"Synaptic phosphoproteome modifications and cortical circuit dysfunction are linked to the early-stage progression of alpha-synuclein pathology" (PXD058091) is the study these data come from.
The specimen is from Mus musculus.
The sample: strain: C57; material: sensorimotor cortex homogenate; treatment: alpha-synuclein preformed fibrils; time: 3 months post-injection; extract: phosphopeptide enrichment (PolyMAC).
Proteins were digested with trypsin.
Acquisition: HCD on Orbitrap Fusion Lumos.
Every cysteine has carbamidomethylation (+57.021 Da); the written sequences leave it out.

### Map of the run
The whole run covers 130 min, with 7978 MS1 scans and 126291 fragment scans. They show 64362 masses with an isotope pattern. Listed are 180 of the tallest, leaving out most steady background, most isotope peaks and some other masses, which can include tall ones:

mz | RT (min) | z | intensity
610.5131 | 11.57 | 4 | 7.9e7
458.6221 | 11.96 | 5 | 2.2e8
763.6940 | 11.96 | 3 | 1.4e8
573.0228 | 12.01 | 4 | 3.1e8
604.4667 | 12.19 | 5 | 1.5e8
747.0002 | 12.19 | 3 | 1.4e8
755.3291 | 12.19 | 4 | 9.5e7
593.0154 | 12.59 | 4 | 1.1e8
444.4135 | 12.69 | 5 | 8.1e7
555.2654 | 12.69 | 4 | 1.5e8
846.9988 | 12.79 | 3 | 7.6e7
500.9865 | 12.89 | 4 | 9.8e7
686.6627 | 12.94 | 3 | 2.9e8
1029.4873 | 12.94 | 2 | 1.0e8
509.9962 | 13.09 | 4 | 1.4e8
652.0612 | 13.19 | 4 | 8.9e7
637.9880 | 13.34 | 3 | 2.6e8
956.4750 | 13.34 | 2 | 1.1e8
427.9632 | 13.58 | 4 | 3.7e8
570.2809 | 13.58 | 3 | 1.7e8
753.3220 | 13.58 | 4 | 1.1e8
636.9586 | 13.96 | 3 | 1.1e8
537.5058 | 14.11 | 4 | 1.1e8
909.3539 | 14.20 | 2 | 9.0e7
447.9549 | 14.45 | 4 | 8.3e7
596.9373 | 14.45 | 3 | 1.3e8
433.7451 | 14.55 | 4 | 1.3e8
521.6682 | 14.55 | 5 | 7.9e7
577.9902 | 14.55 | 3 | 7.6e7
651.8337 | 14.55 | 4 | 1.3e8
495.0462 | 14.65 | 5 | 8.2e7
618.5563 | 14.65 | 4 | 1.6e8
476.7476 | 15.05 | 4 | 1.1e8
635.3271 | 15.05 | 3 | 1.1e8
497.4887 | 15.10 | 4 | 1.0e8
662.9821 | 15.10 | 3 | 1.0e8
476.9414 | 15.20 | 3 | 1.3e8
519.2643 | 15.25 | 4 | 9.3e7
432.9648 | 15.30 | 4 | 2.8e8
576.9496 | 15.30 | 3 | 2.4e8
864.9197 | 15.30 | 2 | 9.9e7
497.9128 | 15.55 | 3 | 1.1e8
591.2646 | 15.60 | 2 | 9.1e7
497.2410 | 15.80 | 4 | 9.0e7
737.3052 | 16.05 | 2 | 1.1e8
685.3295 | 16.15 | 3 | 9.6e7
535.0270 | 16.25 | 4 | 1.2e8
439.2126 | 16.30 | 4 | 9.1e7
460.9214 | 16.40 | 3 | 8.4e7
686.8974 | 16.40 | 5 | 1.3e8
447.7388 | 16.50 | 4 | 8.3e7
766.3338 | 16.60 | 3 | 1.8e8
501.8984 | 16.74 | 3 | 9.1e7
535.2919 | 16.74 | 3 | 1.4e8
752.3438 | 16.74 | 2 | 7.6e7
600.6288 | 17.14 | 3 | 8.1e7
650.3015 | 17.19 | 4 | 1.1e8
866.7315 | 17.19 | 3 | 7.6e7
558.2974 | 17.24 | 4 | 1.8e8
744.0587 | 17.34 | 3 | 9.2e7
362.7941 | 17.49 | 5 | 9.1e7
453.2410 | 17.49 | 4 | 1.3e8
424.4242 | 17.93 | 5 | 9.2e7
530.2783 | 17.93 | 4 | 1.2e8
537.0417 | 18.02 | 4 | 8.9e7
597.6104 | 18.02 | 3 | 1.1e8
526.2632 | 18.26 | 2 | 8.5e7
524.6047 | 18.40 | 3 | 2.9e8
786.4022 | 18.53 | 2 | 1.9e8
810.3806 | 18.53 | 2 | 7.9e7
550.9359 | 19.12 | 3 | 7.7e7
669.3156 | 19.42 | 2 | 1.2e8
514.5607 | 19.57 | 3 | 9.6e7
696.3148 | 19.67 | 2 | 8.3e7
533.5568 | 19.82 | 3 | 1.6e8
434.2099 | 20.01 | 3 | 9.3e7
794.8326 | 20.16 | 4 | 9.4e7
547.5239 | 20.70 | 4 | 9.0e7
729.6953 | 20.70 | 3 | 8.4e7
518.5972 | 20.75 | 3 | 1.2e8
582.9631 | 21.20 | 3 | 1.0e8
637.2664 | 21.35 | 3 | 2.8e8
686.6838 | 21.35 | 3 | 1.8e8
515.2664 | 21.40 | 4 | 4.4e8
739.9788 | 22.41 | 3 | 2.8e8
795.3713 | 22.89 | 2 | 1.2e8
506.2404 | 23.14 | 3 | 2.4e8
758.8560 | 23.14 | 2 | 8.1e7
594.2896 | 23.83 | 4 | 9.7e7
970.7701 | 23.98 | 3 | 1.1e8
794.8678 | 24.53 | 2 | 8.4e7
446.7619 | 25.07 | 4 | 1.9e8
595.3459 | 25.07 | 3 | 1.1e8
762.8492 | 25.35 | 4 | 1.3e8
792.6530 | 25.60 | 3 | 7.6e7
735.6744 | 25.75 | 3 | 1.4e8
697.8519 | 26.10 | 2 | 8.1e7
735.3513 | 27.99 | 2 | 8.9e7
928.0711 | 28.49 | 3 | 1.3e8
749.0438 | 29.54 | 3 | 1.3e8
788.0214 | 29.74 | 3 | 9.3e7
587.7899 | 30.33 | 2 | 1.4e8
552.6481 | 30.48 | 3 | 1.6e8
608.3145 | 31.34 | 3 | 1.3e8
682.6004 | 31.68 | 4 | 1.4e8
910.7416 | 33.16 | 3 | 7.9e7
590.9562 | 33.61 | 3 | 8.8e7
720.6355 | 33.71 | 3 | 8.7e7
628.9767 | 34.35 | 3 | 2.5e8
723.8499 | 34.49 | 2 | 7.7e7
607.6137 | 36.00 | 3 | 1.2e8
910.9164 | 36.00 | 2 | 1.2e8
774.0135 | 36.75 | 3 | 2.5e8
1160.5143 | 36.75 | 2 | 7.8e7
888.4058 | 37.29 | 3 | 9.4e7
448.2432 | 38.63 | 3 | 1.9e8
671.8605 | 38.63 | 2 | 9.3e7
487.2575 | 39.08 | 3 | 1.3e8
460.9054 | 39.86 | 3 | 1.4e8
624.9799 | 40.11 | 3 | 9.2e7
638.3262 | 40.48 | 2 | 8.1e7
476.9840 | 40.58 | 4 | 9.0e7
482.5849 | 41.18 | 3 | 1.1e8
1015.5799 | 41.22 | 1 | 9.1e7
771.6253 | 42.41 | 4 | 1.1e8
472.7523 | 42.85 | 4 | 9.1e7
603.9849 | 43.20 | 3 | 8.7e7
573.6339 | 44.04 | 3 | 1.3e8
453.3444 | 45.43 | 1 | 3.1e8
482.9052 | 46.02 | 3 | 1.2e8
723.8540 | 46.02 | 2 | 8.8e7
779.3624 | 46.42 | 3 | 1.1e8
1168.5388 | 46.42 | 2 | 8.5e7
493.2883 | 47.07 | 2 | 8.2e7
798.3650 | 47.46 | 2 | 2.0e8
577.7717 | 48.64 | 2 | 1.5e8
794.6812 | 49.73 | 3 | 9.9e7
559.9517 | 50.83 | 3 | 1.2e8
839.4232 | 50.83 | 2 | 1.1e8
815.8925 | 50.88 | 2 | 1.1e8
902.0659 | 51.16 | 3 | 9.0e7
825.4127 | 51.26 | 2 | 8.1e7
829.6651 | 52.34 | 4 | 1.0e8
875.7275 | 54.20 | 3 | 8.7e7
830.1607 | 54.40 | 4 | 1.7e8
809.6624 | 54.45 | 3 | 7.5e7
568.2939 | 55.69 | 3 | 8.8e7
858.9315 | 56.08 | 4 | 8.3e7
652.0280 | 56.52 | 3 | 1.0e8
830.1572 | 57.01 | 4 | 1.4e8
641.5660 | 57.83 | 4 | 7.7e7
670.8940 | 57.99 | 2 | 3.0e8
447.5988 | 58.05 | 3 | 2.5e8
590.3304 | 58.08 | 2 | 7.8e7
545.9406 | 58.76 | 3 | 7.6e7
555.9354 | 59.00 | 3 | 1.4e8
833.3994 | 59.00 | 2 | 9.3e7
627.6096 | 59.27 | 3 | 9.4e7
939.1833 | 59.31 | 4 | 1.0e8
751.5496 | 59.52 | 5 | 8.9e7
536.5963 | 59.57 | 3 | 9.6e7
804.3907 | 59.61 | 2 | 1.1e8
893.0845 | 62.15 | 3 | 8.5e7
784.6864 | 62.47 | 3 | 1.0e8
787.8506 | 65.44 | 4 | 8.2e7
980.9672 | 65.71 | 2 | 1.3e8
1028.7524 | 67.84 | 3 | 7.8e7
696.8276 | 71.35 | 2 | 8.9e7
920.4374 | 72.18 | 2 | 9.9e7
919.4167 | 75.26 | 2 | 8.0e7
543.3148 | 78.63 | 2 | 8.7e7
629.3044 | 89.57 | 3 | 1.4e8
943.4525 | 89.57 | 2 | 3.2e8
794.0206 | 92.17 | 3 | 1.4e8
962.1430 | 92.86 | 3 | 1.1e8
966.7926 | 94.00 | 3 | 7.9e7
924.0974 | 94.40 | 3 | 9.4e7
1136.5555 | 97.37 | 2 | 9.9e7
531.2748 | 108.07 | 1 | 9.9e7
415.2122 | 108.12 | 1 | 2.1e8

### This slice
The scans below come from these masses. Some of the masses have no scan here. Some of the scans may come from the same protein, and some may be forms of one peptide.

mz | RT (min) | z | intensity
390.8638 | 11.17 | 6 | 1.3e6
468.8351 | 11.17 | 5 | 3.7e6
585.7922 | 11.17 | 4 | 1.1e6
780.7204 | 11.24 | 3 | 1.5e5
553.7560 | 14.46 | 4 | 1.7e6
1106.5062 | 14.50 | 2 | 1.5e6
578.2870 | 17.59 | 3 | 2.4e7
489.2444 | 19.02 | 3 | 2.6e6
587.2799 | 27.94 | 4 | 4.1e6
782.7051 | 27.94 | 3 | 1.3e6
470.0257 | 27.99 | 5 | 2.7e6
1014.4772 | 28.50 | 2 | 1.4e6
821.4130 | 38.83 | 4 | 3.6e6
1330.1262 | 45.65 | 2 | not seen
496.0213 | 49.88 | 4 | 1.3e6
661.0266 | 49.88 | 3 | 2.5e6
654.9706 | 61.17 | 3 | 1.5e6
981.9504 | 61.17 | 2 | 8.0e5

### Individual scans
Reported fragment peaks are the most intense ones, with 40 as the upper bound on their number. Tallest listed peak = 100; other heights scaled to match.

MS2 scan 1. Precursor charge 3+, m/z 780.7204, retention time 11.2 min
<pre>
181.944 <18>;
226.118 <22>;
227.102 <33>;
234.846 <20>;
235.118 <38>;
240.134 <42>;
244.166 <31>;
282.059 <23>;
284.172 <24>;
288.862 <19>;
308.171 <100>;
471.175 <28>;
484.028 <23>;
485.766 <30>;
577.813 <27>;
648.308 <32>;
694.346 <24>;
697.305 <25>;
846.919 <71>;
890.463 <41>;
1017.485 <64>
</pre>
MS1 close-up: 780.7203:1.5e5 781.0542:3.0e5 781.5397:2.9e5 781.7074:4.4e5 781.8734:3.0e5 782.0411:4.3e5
Ions assigned: 284.172 [y_2], 694.346 [y_5], 890.463 [y_7], 846.919 [y_14^2+], 308.171 [b_3], 648.308 [b_6]
Assignment: VAHPQDPHHSSEKPVIHCHK
Confidence: 90%

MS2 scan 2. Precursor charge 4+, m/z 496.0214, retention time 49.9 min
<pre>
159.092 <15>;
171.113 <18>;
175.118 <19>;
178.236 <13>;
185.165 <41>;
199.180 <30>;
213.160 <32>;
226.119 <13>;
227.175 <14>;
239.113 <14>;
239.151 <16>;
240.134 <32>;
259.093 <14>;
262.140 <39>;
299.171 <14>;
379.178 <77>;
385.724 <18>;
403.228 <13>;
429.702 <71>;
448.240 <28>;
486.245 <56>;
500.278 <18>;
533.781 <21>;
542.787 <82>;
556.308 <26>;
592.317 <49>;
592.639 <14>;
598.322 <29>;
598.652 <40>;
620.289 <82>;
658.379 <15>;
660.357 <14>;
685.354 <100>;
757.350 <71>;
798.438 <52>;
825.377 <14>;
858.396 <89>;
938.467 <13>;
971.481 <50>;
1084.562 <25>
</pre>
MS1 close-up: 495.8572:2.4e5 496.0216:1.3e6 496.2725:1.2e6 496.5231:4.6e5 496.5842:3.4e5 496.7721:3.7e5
Ions assigned: 262.140 [y_2], 448.240 [y_4], 620.289 [y_6], 757.350 [y_7], 379.178 [y_7^2+], 858.396 [y_8], 429.702 [y_8^2+], 971.481 [y_9], 486.245 [y_9^2+], 1084.562 [y_10], 542.787 [y_10^2+], 592.317 [y_11^2+], 171.113 [b_2], 299.171 [b_3], 556.308 [b_5], 685.354 [b_6], 798.438 [b_7], 533.781 [y_10-H2O^2+], 185.165 [int(IV-CO)], 199.180 [int(LL-CO)], 213.160 [int(IV)], 227.175 [int(LL)], 239.113 [int(TH)], 259.093 [int(EE)]
Assignment: GLQKEEIVLLTHGDSVDK
Confidence: 99%

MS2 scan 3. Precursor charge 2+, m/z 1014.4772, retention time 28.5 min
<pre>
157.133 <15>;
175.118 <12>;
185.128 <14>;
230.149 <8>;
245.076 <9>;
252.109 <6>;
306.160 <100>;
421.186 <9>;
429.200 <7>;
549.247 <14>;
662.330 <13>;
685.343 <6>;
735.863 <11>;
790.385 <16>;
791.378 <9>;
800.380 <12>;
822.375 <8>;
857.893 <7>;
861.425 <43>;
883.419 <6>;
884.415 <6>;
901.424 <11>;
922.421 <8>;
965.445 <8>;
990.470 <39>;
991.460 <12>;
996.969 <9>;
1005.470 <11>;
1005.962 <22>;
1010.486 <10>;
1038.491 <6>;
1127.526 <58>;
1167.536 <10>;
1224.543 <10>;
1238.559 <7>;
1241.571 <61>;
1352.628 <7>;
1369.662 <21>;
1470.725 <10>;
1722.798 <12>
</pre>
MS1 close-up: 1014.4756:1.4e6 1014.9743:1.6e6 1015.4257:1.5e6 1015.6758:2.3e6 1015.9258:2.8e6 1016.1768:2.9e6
Ions assigned: 175.118 [y_1], 306.160 [y_2], 421.186 [y_3], 549.247 [y_4], 662.330 [y_5], 790.385 [y_6], 861.425 [y_7], 990.470 [y_8], 1127.526 [y_9], 1241.571 [y_10], 1369.662 [y_11], 685.343 [y_11^2+], 1470.725 [y_12], 735.863 [y_12^2+], 800.380 [y_13^2+], 857.893 [y_14^2+], 922.421 [y_15^2+], 185.128 [b_2], 429.200 [b_4], 901.424 [b_8], 1038.491 [b_9], 1167.536 [b_10], 1238.559 [b_11], 1722.798 [b_15], 1224.543 [y_10-NH3], 1352.628 [y_11-NH3], 791.378 [y_13-H2O^2+], 883.419 [b_8-H2O], 884.415 [b_8-NH3], 157.133 [a_2], 1010.486 [a_9], 1005.470 [precursor-H2O^2+], 1005.962 [precursor-NH3^2+], 230.149 [int(TK)], 245.076 [int(ED)], 252.109 [int(NH)]
Assignment: ALEDETKNHEAQIQDMR
Confidence: 99%

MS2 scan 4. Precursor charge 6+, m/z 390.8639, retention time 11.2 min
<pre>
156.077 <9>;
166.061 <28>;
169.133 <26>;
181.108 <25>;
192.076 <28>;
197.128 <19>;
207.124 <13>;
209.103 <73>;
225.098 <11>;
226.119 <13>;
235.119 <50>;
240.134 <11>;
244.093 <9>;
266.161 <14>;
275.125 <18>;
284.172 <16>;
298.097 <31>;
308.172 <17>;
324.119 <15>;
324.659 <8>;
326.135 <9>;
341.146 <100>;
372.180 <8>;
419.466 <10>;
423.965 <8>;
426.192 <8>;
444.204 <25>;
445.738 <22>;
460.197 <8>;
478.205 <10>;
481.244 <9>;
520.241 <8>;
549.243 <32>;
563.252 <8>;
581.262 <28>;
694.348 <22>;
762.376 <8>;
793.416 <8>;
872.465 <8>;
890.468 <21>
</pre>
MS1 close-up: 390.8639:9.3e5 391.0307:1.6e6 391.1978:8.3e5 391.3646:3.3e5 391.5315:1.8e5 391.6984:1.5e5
The same neutral mass as scan 1, in a different charge state and at about the same time. Recurring here: that scan's b_3, y_2, y_5 and y_7.
Ions assigned: 284.172 [y_2], 444.204 [y_3], 581.262 [y_4], 694.348 [y_5], 793.416 [y_6], 890.468 [y_7], 445.738 [y_7^2+], 308.172 [b_3], 324.659 [b_6^2+], 266.161 [y_2-H2O], 426.192 [y_3-H2O], 563.252 [y_4-H2O], 341.146 [int(PQD)], 372.180 [int(PHH)], 478.205 [int(HPQD)]
Assignment: VAHPQDPHHSSEKPVIHCHK
Confidence: 90%

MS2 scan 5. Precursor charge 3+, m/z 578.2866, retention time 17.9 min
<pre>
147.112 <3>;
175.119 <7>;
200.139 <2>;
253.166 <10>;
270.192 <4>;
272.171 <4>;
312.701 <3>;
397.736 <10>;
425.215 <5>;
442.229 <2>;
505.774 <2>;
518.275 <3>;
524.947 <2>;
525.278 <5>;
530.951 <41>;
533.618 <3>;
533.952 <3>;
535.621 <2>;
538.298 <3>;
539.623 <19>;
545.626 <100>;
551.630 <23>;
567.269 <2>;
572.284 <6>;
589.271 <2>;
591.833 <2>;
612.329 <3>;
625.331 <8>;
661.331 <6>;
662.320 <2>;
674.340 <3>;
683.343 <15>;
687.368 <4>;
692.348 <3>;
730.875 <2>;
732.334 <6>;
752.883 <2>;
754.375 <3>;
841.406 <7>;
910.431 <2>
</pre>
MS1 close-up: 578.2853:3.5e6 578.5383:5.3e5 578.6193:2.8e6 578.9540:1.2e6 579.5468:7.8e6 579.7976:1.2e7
Ions assigned: 175.119 [y_1], 425.215 [y_3], 538.298 [y_4], 625.331 [y_5], 754.375 [y_6], 841.406 [y_7], 732.334 [y_12^2+], 270.192 [b_2], 312.701 [b_5^2+], 910.431 [y_8-H3PO4], 683.343 [y_12-H3PO4^2+], 253.166 [b_2-NH3], 397.736 [b_7-H3PO4^2+], 505.774 [b_9-H3PO4^2+], 589.271 [b_10-H2O^2+], 687.368 [b_12-H3PO4^2+], 730.875 [b_13-H3PO4^2+], 545.626 [precursor-H3PO4^3+], 572.284 [precursor-H2O^3+]
Assignment: LRPTRTS(+79.97)SESIYSR
Confidence: 80%
Runners-up: LRPTRT(+79.97)SSESIYSR, 15%
The doubt is over which residue is modified.

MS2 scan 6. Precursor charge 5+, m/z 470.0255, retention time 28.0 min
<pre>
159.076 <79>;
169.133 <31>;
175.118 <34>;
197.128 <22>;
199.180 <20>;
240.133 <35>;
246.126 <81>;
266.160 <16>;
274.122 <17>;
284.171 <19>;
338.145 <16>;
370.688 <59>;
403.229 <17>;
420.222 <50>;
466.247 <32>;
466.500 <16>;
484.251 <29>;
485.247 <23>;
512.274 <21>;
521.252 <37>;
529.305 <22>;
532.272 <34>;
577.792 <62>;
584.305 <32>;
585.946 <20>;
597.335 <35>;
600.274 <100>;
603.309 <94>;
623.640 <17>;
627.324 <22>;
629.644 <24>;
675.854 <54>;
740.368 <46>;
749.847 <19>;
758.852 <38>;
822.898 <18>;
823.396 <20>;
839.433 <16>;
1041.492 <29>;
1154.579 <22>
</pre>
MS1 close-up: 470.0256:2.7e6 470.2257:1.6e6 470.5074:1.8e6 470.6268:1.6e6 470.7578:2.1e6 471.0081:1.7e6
Ions assigned: 284.171 [y_2], 484.251 [y_4], 597.335 [y_5], 758.852 [y_13^2+], 822.898 [y_14^2+], 629.644 [y_16^3+], 266.160 [y_2-H2O], 749.847 [y_13-H2O^2+], 159.076 [a_2], 338.145 [int(EAH)], 823.396 [y_14^2+ isotope]
Assignment: DACIIEKGEEHCGHLIEAHK
Confidence: 90%

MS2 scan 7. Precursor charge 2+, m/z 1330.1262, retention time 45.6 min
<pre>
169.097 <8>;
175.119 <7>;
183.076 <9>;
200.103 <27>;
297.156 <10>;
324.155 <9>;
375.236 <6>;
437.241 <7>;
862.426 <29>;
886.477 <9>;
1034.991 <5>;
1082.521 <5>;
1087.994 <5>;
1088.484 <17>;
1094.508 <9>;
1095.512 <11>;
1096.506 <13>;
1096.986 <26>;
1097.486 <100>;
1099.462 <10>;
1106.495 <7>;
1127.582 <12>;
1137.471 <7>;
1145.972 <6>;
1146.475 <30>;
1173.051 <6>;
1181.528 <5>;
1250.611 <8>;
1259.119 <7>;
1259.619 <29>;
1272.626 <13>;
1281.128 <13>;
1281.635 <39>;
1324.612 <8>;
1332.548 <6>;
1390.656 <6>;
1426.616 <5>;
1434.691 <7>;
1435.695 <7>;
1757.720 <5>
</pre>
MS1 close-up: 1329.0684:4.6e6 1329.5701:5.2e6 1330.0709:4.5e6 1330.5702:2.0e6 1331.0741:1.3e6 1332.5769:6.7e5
Ions assigned: 886.477 [y_8], 1127.582 [y_11], 1332.548 [b_12], 1434.691 [b_14-H3PO4], 1281.128 [precursor-H3PO4^2+], 1435.695 [b_14-H3PO4 isotope]
Assignment: T(+79.97)SSESIYSRPGSSIPGSPGHTIYAK
Confidence: 20%
Runners-up: TS(+79.97)SESIYSRPGSSIPGSPGHTIYAK, 10%; TSS(+79.97)ESIYSRPGSSIPGSPGHTIYAK, 10%; TSSES(+79.97)IYSRPGSSIPGSPGHTIYAK, 5%
The doubt is over which residue is modified.

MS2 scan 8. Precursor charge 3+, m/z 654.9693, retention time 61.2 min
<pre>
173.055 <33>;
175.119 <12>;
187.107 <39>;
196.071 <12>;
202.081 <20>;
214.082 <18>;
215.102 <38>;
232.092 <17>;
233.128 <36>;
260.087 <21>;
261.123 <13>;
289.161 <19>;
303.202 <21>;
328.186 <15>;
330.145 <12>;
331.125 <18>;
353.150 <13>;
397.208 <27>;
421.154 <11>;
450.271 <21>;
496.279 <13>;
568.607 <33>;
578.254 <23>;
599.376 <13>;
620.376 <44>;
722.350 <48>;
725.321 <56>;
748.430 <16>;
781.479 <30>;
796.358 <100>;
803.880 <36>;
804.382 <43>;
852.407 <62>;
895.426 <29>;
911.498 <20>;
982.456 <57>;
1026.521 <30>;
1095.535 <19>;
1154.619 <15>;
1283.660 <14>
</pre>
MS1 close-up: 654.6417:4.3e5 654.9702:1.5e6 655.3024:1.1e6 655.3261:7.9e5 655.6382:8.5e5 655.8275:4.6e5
Ions assigned: 303.202 [y_3], 450.271 [y_4], 620.376 [y_6], 748.430 [y_7], 911.498 [y_8], 1026.521 [y_9], 1154.619 [y_10], 1283.660 [y_11], 722.350 [y_12^2+], 803.880 [y_13^2+], 852.407 [y_14^2+], 568.607 [y_14^3+], 173.055 [b_2], 260.087 [b_3], 232.092 [a_3], 421.154 [int(PYC)], 804.382 [y_13^2+ isotope]
Assignment: DGSPYCEKDYQGLFGVK
Confidence: 99%
Looks chimeric with: DVLSVAFSSDNR/2 at m/z 655.33, with 175.119 [y_1], 215.102 [b_2], 289.161 [y_2], 328.186 [b_3], 578.254 [y_5], 725.321 [y_6], 796.358 [y_7], 895.426 [y_8], 982.456 [y_9], 1095.535 [y_10]

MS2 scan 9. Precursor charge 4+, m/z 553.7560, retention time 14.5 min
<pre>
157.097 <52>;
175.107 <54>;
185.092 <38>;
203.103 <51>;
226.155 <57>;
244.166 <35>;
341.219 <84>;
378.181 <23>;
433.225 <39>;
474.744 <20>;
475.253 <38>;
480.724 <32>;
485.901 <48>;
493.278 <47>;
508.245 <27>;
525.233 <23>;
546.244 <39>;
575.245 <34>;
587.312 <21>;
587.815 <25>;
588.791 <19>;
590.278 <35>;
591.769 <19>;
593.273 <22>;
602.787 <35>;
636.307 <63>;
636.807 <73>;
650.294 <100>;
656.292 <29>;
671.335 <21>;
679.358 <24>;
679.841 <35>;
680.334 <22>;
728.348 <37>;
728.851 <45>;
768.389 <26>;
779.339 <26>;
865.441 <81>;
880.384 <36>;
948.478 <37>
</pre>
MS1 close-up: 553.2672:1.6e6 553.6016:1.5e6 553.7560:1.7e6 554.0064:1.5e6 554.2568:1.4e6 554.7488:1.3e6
Ions assigned: 378.181 [y_3], 593.273 [y_5], 650.294 [y_6], 779.339 [y_7], 880.384 [y_8], 575.245 [b_5], 480.724 [b_8^2+], 546.244 [b_9^2+], 602.787 [b_10^2+]
Assignment: RSSEDKQEMLQTEGSQCAK
Confidence: 99%

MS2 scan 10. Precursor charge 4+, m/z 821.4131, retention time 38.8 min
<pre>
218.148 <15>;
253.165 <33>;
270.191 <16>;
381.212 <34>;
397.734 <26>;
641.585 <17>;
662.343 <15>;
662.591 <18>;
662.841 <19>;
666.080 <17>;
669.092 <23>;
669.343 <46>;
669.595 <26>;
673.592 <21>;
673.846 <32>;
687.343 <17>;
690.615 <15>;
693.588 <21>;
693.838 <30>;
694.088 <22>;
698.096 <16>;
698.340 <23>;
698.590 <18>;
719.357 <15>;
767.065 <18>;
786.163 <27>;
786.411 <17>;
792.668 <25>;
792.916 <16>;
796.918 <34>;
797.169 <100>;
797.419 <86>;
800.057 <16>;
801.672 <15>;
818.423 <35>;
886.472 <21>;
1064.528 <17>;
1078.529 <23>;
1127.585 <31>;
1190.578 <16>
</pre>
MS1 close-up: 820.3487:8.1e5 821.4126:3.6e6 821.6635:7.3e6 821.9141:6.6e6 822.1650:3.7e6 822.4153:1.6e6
Ions assigned: 218.148 [y_2], 381.212 [y_3], 886.472 [y_8], 1127.585 [y_11], 270.191 [b_2], 1078.529 [b_19^2+], 719.357 [b_19^3+], 253.165 [b_2-NH3], 397.734 [b_7-H3PO4^2+], 1190.578 [b_22-NH3^2+], 796.918 [precursor-H3PO4^4+], 797.169 [precursor-H3PO4^4+ isotope], 797.419 [precursor-H3PO4^4+ 2nd isotope]
Assignment: LRPTRTS(+79.97)SESIYSRPGSSIPGSPGHTIYAK
Confidence: 15%
Runners-up: LRPTRTSSESIY(+79.97)SRPGSSIPGSPGHTIYAK, 5%; LRPT(+79.97)RTSSESIYSRPGSSIPGSPGHTIYAK, 5%; LRPTRT(+79.97)SSESIYSRPGSSIPGSPGHTIYAK, 5%
The doubt is over which residue is modified.

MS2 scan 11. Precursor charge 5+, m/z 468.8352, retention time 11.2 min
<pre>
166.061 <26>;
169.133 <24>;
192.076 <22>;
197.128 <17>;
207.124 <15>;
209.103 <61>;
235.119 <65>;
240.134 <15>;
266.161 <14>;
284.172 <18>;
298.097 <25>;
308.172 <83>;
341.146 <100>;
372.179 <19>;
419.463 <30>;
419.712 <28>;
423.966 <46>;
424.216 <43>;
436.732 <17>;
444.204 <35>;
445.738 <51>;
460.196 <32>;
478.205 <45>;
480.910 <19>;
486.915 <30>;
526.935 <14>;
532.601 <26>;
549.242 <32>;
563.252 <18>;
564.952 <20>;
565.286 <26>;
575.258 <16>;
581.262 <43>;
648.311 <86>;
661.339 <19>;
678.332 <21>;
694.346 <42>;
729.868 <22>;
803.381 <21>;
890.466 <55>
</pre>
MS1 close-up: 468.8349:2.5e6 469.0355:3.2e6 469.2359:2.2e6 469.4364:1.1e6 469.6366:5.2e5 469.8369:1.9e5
Same neutral mass as scan 4, in a different charge state and at about the same time. The peaks in common include that scan's b_3, y_2, y_3, y_4, y_5, y_7 and y_7^2+.
Ions assigned: 284.172 [y_2], 444.204 [y_3], 581.262 [y_4], 694.346 [y_5], 890.466 [y_7], 445.738 [y_7^2+], 661.339 [y_11^2+], 729.868 [y_12^2+], 486.915 [y_12^3+], 532.601 [y_13^3+], 564.952 [y_14^3+], 678.332 [y_17^3+], 308.172 [b_3], 648.311 [b_6], 266.161 [y_2-H2O], 563.252 [y_4-H2O], 169.133 [int(PV-CO)], 197.128 [int(PV)], 207.124 [int(HP-CO)], 209.103 [int(AH)], 235.119 [int(HP)], 298.097 [int(HC)], 341.146 [int(PQD)], 372.179 [int(PHH)], 478.205 [int(HPQD)], 575.258 [int(PQDPH)], 565.286 [y_14^3+ isotope]
Assignment: VAHPQDPHHSSEKPVIHCHK
Confidence: 99%

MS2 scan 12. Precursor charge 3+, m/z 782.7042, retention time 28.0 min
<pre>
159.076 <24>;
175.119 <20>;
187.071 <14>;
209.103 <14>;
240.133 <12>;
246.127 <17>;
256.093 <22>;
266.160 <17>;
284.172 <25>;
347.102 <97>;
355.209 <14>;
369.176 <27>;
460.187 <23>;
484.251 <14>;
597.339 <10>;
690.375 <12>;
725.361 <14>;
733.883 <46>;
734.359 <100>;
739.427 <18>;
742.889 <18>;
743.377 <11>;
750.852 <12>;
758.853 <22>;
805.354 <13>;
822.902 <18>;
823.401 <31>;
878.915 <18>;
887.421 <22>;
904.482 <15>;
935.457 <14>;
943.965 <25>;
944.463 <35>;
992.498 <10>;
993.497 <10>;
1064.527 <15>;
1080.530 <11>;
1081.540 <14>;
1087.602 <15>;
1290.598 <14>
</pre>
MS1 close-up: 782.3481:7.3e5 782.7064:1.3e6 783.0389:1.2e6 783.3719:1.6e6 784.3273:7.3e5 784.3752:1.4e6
Same neutral mass as scan 6, at another charge and at about the same time. Shared peaks include scan 6's y_2, y_4, y_5, y_13^2+ and y_14^2+.
Ions assigned: 284.172 [y_2], 355.209 [y_3], 484.251 [y_4], 597.339 [y_5], 1064.527 [y_9], 758.853 [y_13^2+], 822.902 [y_14^2+], 943.965 [y_16^2+], 1080.530 [y_18^2+], 187.071 [b_2], 347.102 [b_3], 460.187 [b_4], 887.421 [b_8], 266.160 [y_2-H2O], 878.915 [y_15-NH3^2+], 935.457 [y_16-NH3^2+], 159.076 [a_2], 209.103 [int(AH)], 823.401 [y_14^2+ isotope], 944.463 [y_16^2+ isotope]
Assignment: DACIIEKGEEHCGHLIEAHK
Confidence: 99%

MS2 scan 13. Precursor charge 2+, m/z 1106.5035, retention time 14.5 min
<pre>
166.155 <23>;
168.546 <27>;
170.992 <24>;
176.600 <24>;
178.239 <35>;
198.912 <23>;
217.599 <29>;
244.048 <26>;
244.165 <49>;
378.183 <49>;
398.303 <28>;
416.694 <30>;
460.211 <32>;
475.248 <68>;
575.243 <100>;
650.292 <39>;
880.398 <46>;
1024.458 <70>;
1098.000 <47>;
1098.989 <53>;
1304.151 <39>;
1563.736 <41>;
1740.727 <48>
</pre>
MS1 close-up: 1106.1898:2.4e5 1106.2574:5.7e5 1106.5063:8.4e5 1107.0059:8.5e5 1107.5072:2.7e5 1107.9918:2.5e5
Same neutral mass as scan 9, in a different charge state and at about the same time. The peaks in common include that scan's b_5, y_3, y_6 and y_8.
Ions assigned: 378.183 [y_3], 650.292 [y_6], 880.398 [y_8], 460.211 [b_4], 575.243 [b_5], 1024.458 [b_18-H2O^2+], 1098.000 [precursor-NH3^2+]
Assignment: RSSEDKQEMLQTEGSQCAK
Confidence: 90%

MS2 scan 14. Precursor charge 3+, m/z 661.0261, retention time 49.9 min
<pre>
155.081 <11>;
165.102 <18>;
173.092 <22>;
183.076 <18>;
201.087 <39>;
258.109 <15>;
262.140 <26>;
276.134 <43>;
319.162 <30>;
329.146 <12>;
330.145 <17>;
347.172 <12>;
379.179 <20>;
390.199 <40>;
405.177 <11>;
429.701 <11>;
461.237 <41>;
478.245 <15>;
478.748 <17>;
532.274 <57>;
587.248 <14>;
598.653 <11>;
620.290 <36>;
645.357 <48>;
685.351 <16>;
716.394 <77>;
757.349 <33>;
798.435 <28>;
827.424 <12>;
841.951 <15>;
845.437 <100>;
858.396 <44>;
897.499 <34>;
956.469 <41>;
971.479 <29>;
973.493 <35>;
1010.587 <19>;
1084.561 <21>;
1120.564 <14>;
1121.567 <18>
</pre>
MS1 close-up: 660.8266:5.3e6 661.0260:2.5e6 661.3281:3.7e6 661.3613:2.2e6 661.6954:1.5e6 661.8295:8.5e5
Same neutral mass as scan 2, in a different charge state and at about the same time. Recurring here: that scan's y_2, y_6, y_7, y_7^2+, y_8, y_8^2+, y_9 and y_10.
Ions assigned: 262.140 [y_2], 620.290 [y_6], 757.349 [y_7], 379.179 [y_7^2+], 858.396 [y_8], 429.701 [y_8^2+], 971.479 [y_9], 1084.561 [y_10], 841.951 [y_15^2+], 685.351 [b_6], 798.435 [b_7], 897.499 [b_8], 1010.587 [b_9]
Assignment: GLQKEEIVLLTHGDSVDK
Confidence: 99%
Looks chimeric with: EAFQEALAAAGDK/2 at m/z 660.83, with 201.087 [b_2], 319.162 [y_3], 390.199 [y_4], 461.237 [y_5], 532.274 [y_6], 645.357 [y_7], 716.394 [y_8], 845.437 [y_9], 973.493 [y_10], 1120.564 [y_11]

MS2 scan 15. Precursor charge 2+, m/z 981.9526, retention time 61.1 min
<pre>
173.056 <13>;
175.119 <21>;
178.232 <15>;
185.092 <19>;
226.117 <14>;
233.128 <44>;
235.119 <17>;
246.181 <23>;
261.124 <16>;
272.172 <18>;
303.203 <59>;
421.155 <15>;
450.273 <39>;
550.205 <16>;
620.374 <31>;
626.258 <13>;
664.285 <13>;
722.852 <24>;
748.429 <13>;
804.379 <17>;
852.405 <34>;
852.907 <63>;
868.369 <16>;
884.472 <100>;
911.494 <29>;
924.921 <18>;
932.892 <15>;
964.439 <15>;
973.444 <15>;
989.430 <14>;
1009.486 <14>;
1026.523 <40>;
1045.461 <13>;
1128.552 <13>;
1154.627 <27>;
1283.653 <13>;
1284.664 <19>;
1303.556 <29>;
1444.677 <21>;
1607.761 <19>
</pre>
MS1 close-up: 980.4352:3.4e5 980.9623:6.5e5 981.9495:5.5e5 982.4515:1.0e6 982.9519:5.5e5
Same neutral mass as scan 8, in a different charge state and at about the same time. The peaks in common include that scan's y_4, y_6, y_7, y_8, y_9, y_10, y_11 and y_14^2+.
Ions assigned: 246.181 [y_2], 303.203 [y_3], 450.273 [y_4], 620.374 [y_6], 748.429 [y_7], 911.494 [y_8], 1026.523 [y_9], 1154.627 [y_10], 1283.653 [y_11], 852.405 [y_14^2+], 173.056 [b_2], 1009.486 [y_9-NH3], 973.444 [precursor-NH3^2+], 421.155 [int(PYC)], 852.907 [y_14^2+ isotope], 1284.664 [y_11 isotope]
Assignment: DGSPYCEKDYQGLFGVK
Confidence: 99%

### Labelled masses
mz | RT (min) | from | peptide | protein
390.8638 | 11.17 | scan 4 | VAHPQDPHHSSEKPVIHCHK | Ablim1
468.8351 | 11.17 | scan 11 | VAHPQDPHHSSEKPVIHCHK | Ablim1
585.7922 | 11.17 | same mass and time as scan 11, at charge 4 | VAHPQDPHHSSEKPVIHCHK | Ablim1
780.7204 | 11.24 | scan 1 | VAHPQDPHHSSEKPVIHCHK | Ablim1
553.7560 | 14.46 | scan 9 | RSSEDKQEMLQTEGSQCAK | Atp6v1h
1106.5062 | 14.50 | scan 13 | RSSEDKQEMLQTEGSQCAK | Atp6v1h
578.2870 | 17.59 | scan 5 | LRPTRTS(+79.97)SESIYSR (site uncertain) | a variant or close relative of Ablim1
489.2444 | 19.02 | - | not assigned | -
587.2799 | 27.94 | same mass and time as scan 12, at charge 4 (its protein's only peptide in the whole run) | DACIIEKGEEHCGHLIEAHK | Cox17 (rests on one peptide)
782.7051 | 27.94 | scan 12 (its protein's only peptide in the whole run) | DACIIEKGEEHCGHLIEAHK | Cox17 (rests on one peptide)
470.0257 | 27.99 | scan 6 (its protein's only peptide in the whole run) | DACIIEKGEEHCGHLIEAHK | Cox17 (rests on one peptide)
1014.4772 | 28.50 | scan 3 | ALEDETKNHEAQIQDMR | Myh10
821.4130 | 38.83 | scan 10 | LRPTRTS(+79.97)SESIYSRPGSSIPGSPGHTIYAK (only a guess) | a variant or close relative of Ablim1, if the peptide is right
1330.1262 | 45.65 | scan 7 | T(+79.97)SSESIYSRPGSSIPGSPGHTIYAK (only a guess) | Ablim1, if the peptide is right
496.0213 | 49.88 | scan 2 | GLQKEEIVLLTHGDSVDK | Gmps
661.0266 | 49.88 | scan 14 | GLQKEEIVLLTHGDSVDK | Gmps
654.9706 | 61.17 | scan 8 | DGSPYCEKDYQGLFGVK | Ablim1
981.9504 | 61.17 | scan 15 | DGSPYCEKDYQGLFGVK | Ablim1

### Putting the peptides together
- Scans 1, 4, 5, 8, 11 and 15: 3 peptides of Actin-binding LIM protein 1 (Ablim1, Q8K4G5) or of its close relatives. Scans 7 and 10 may belong here too.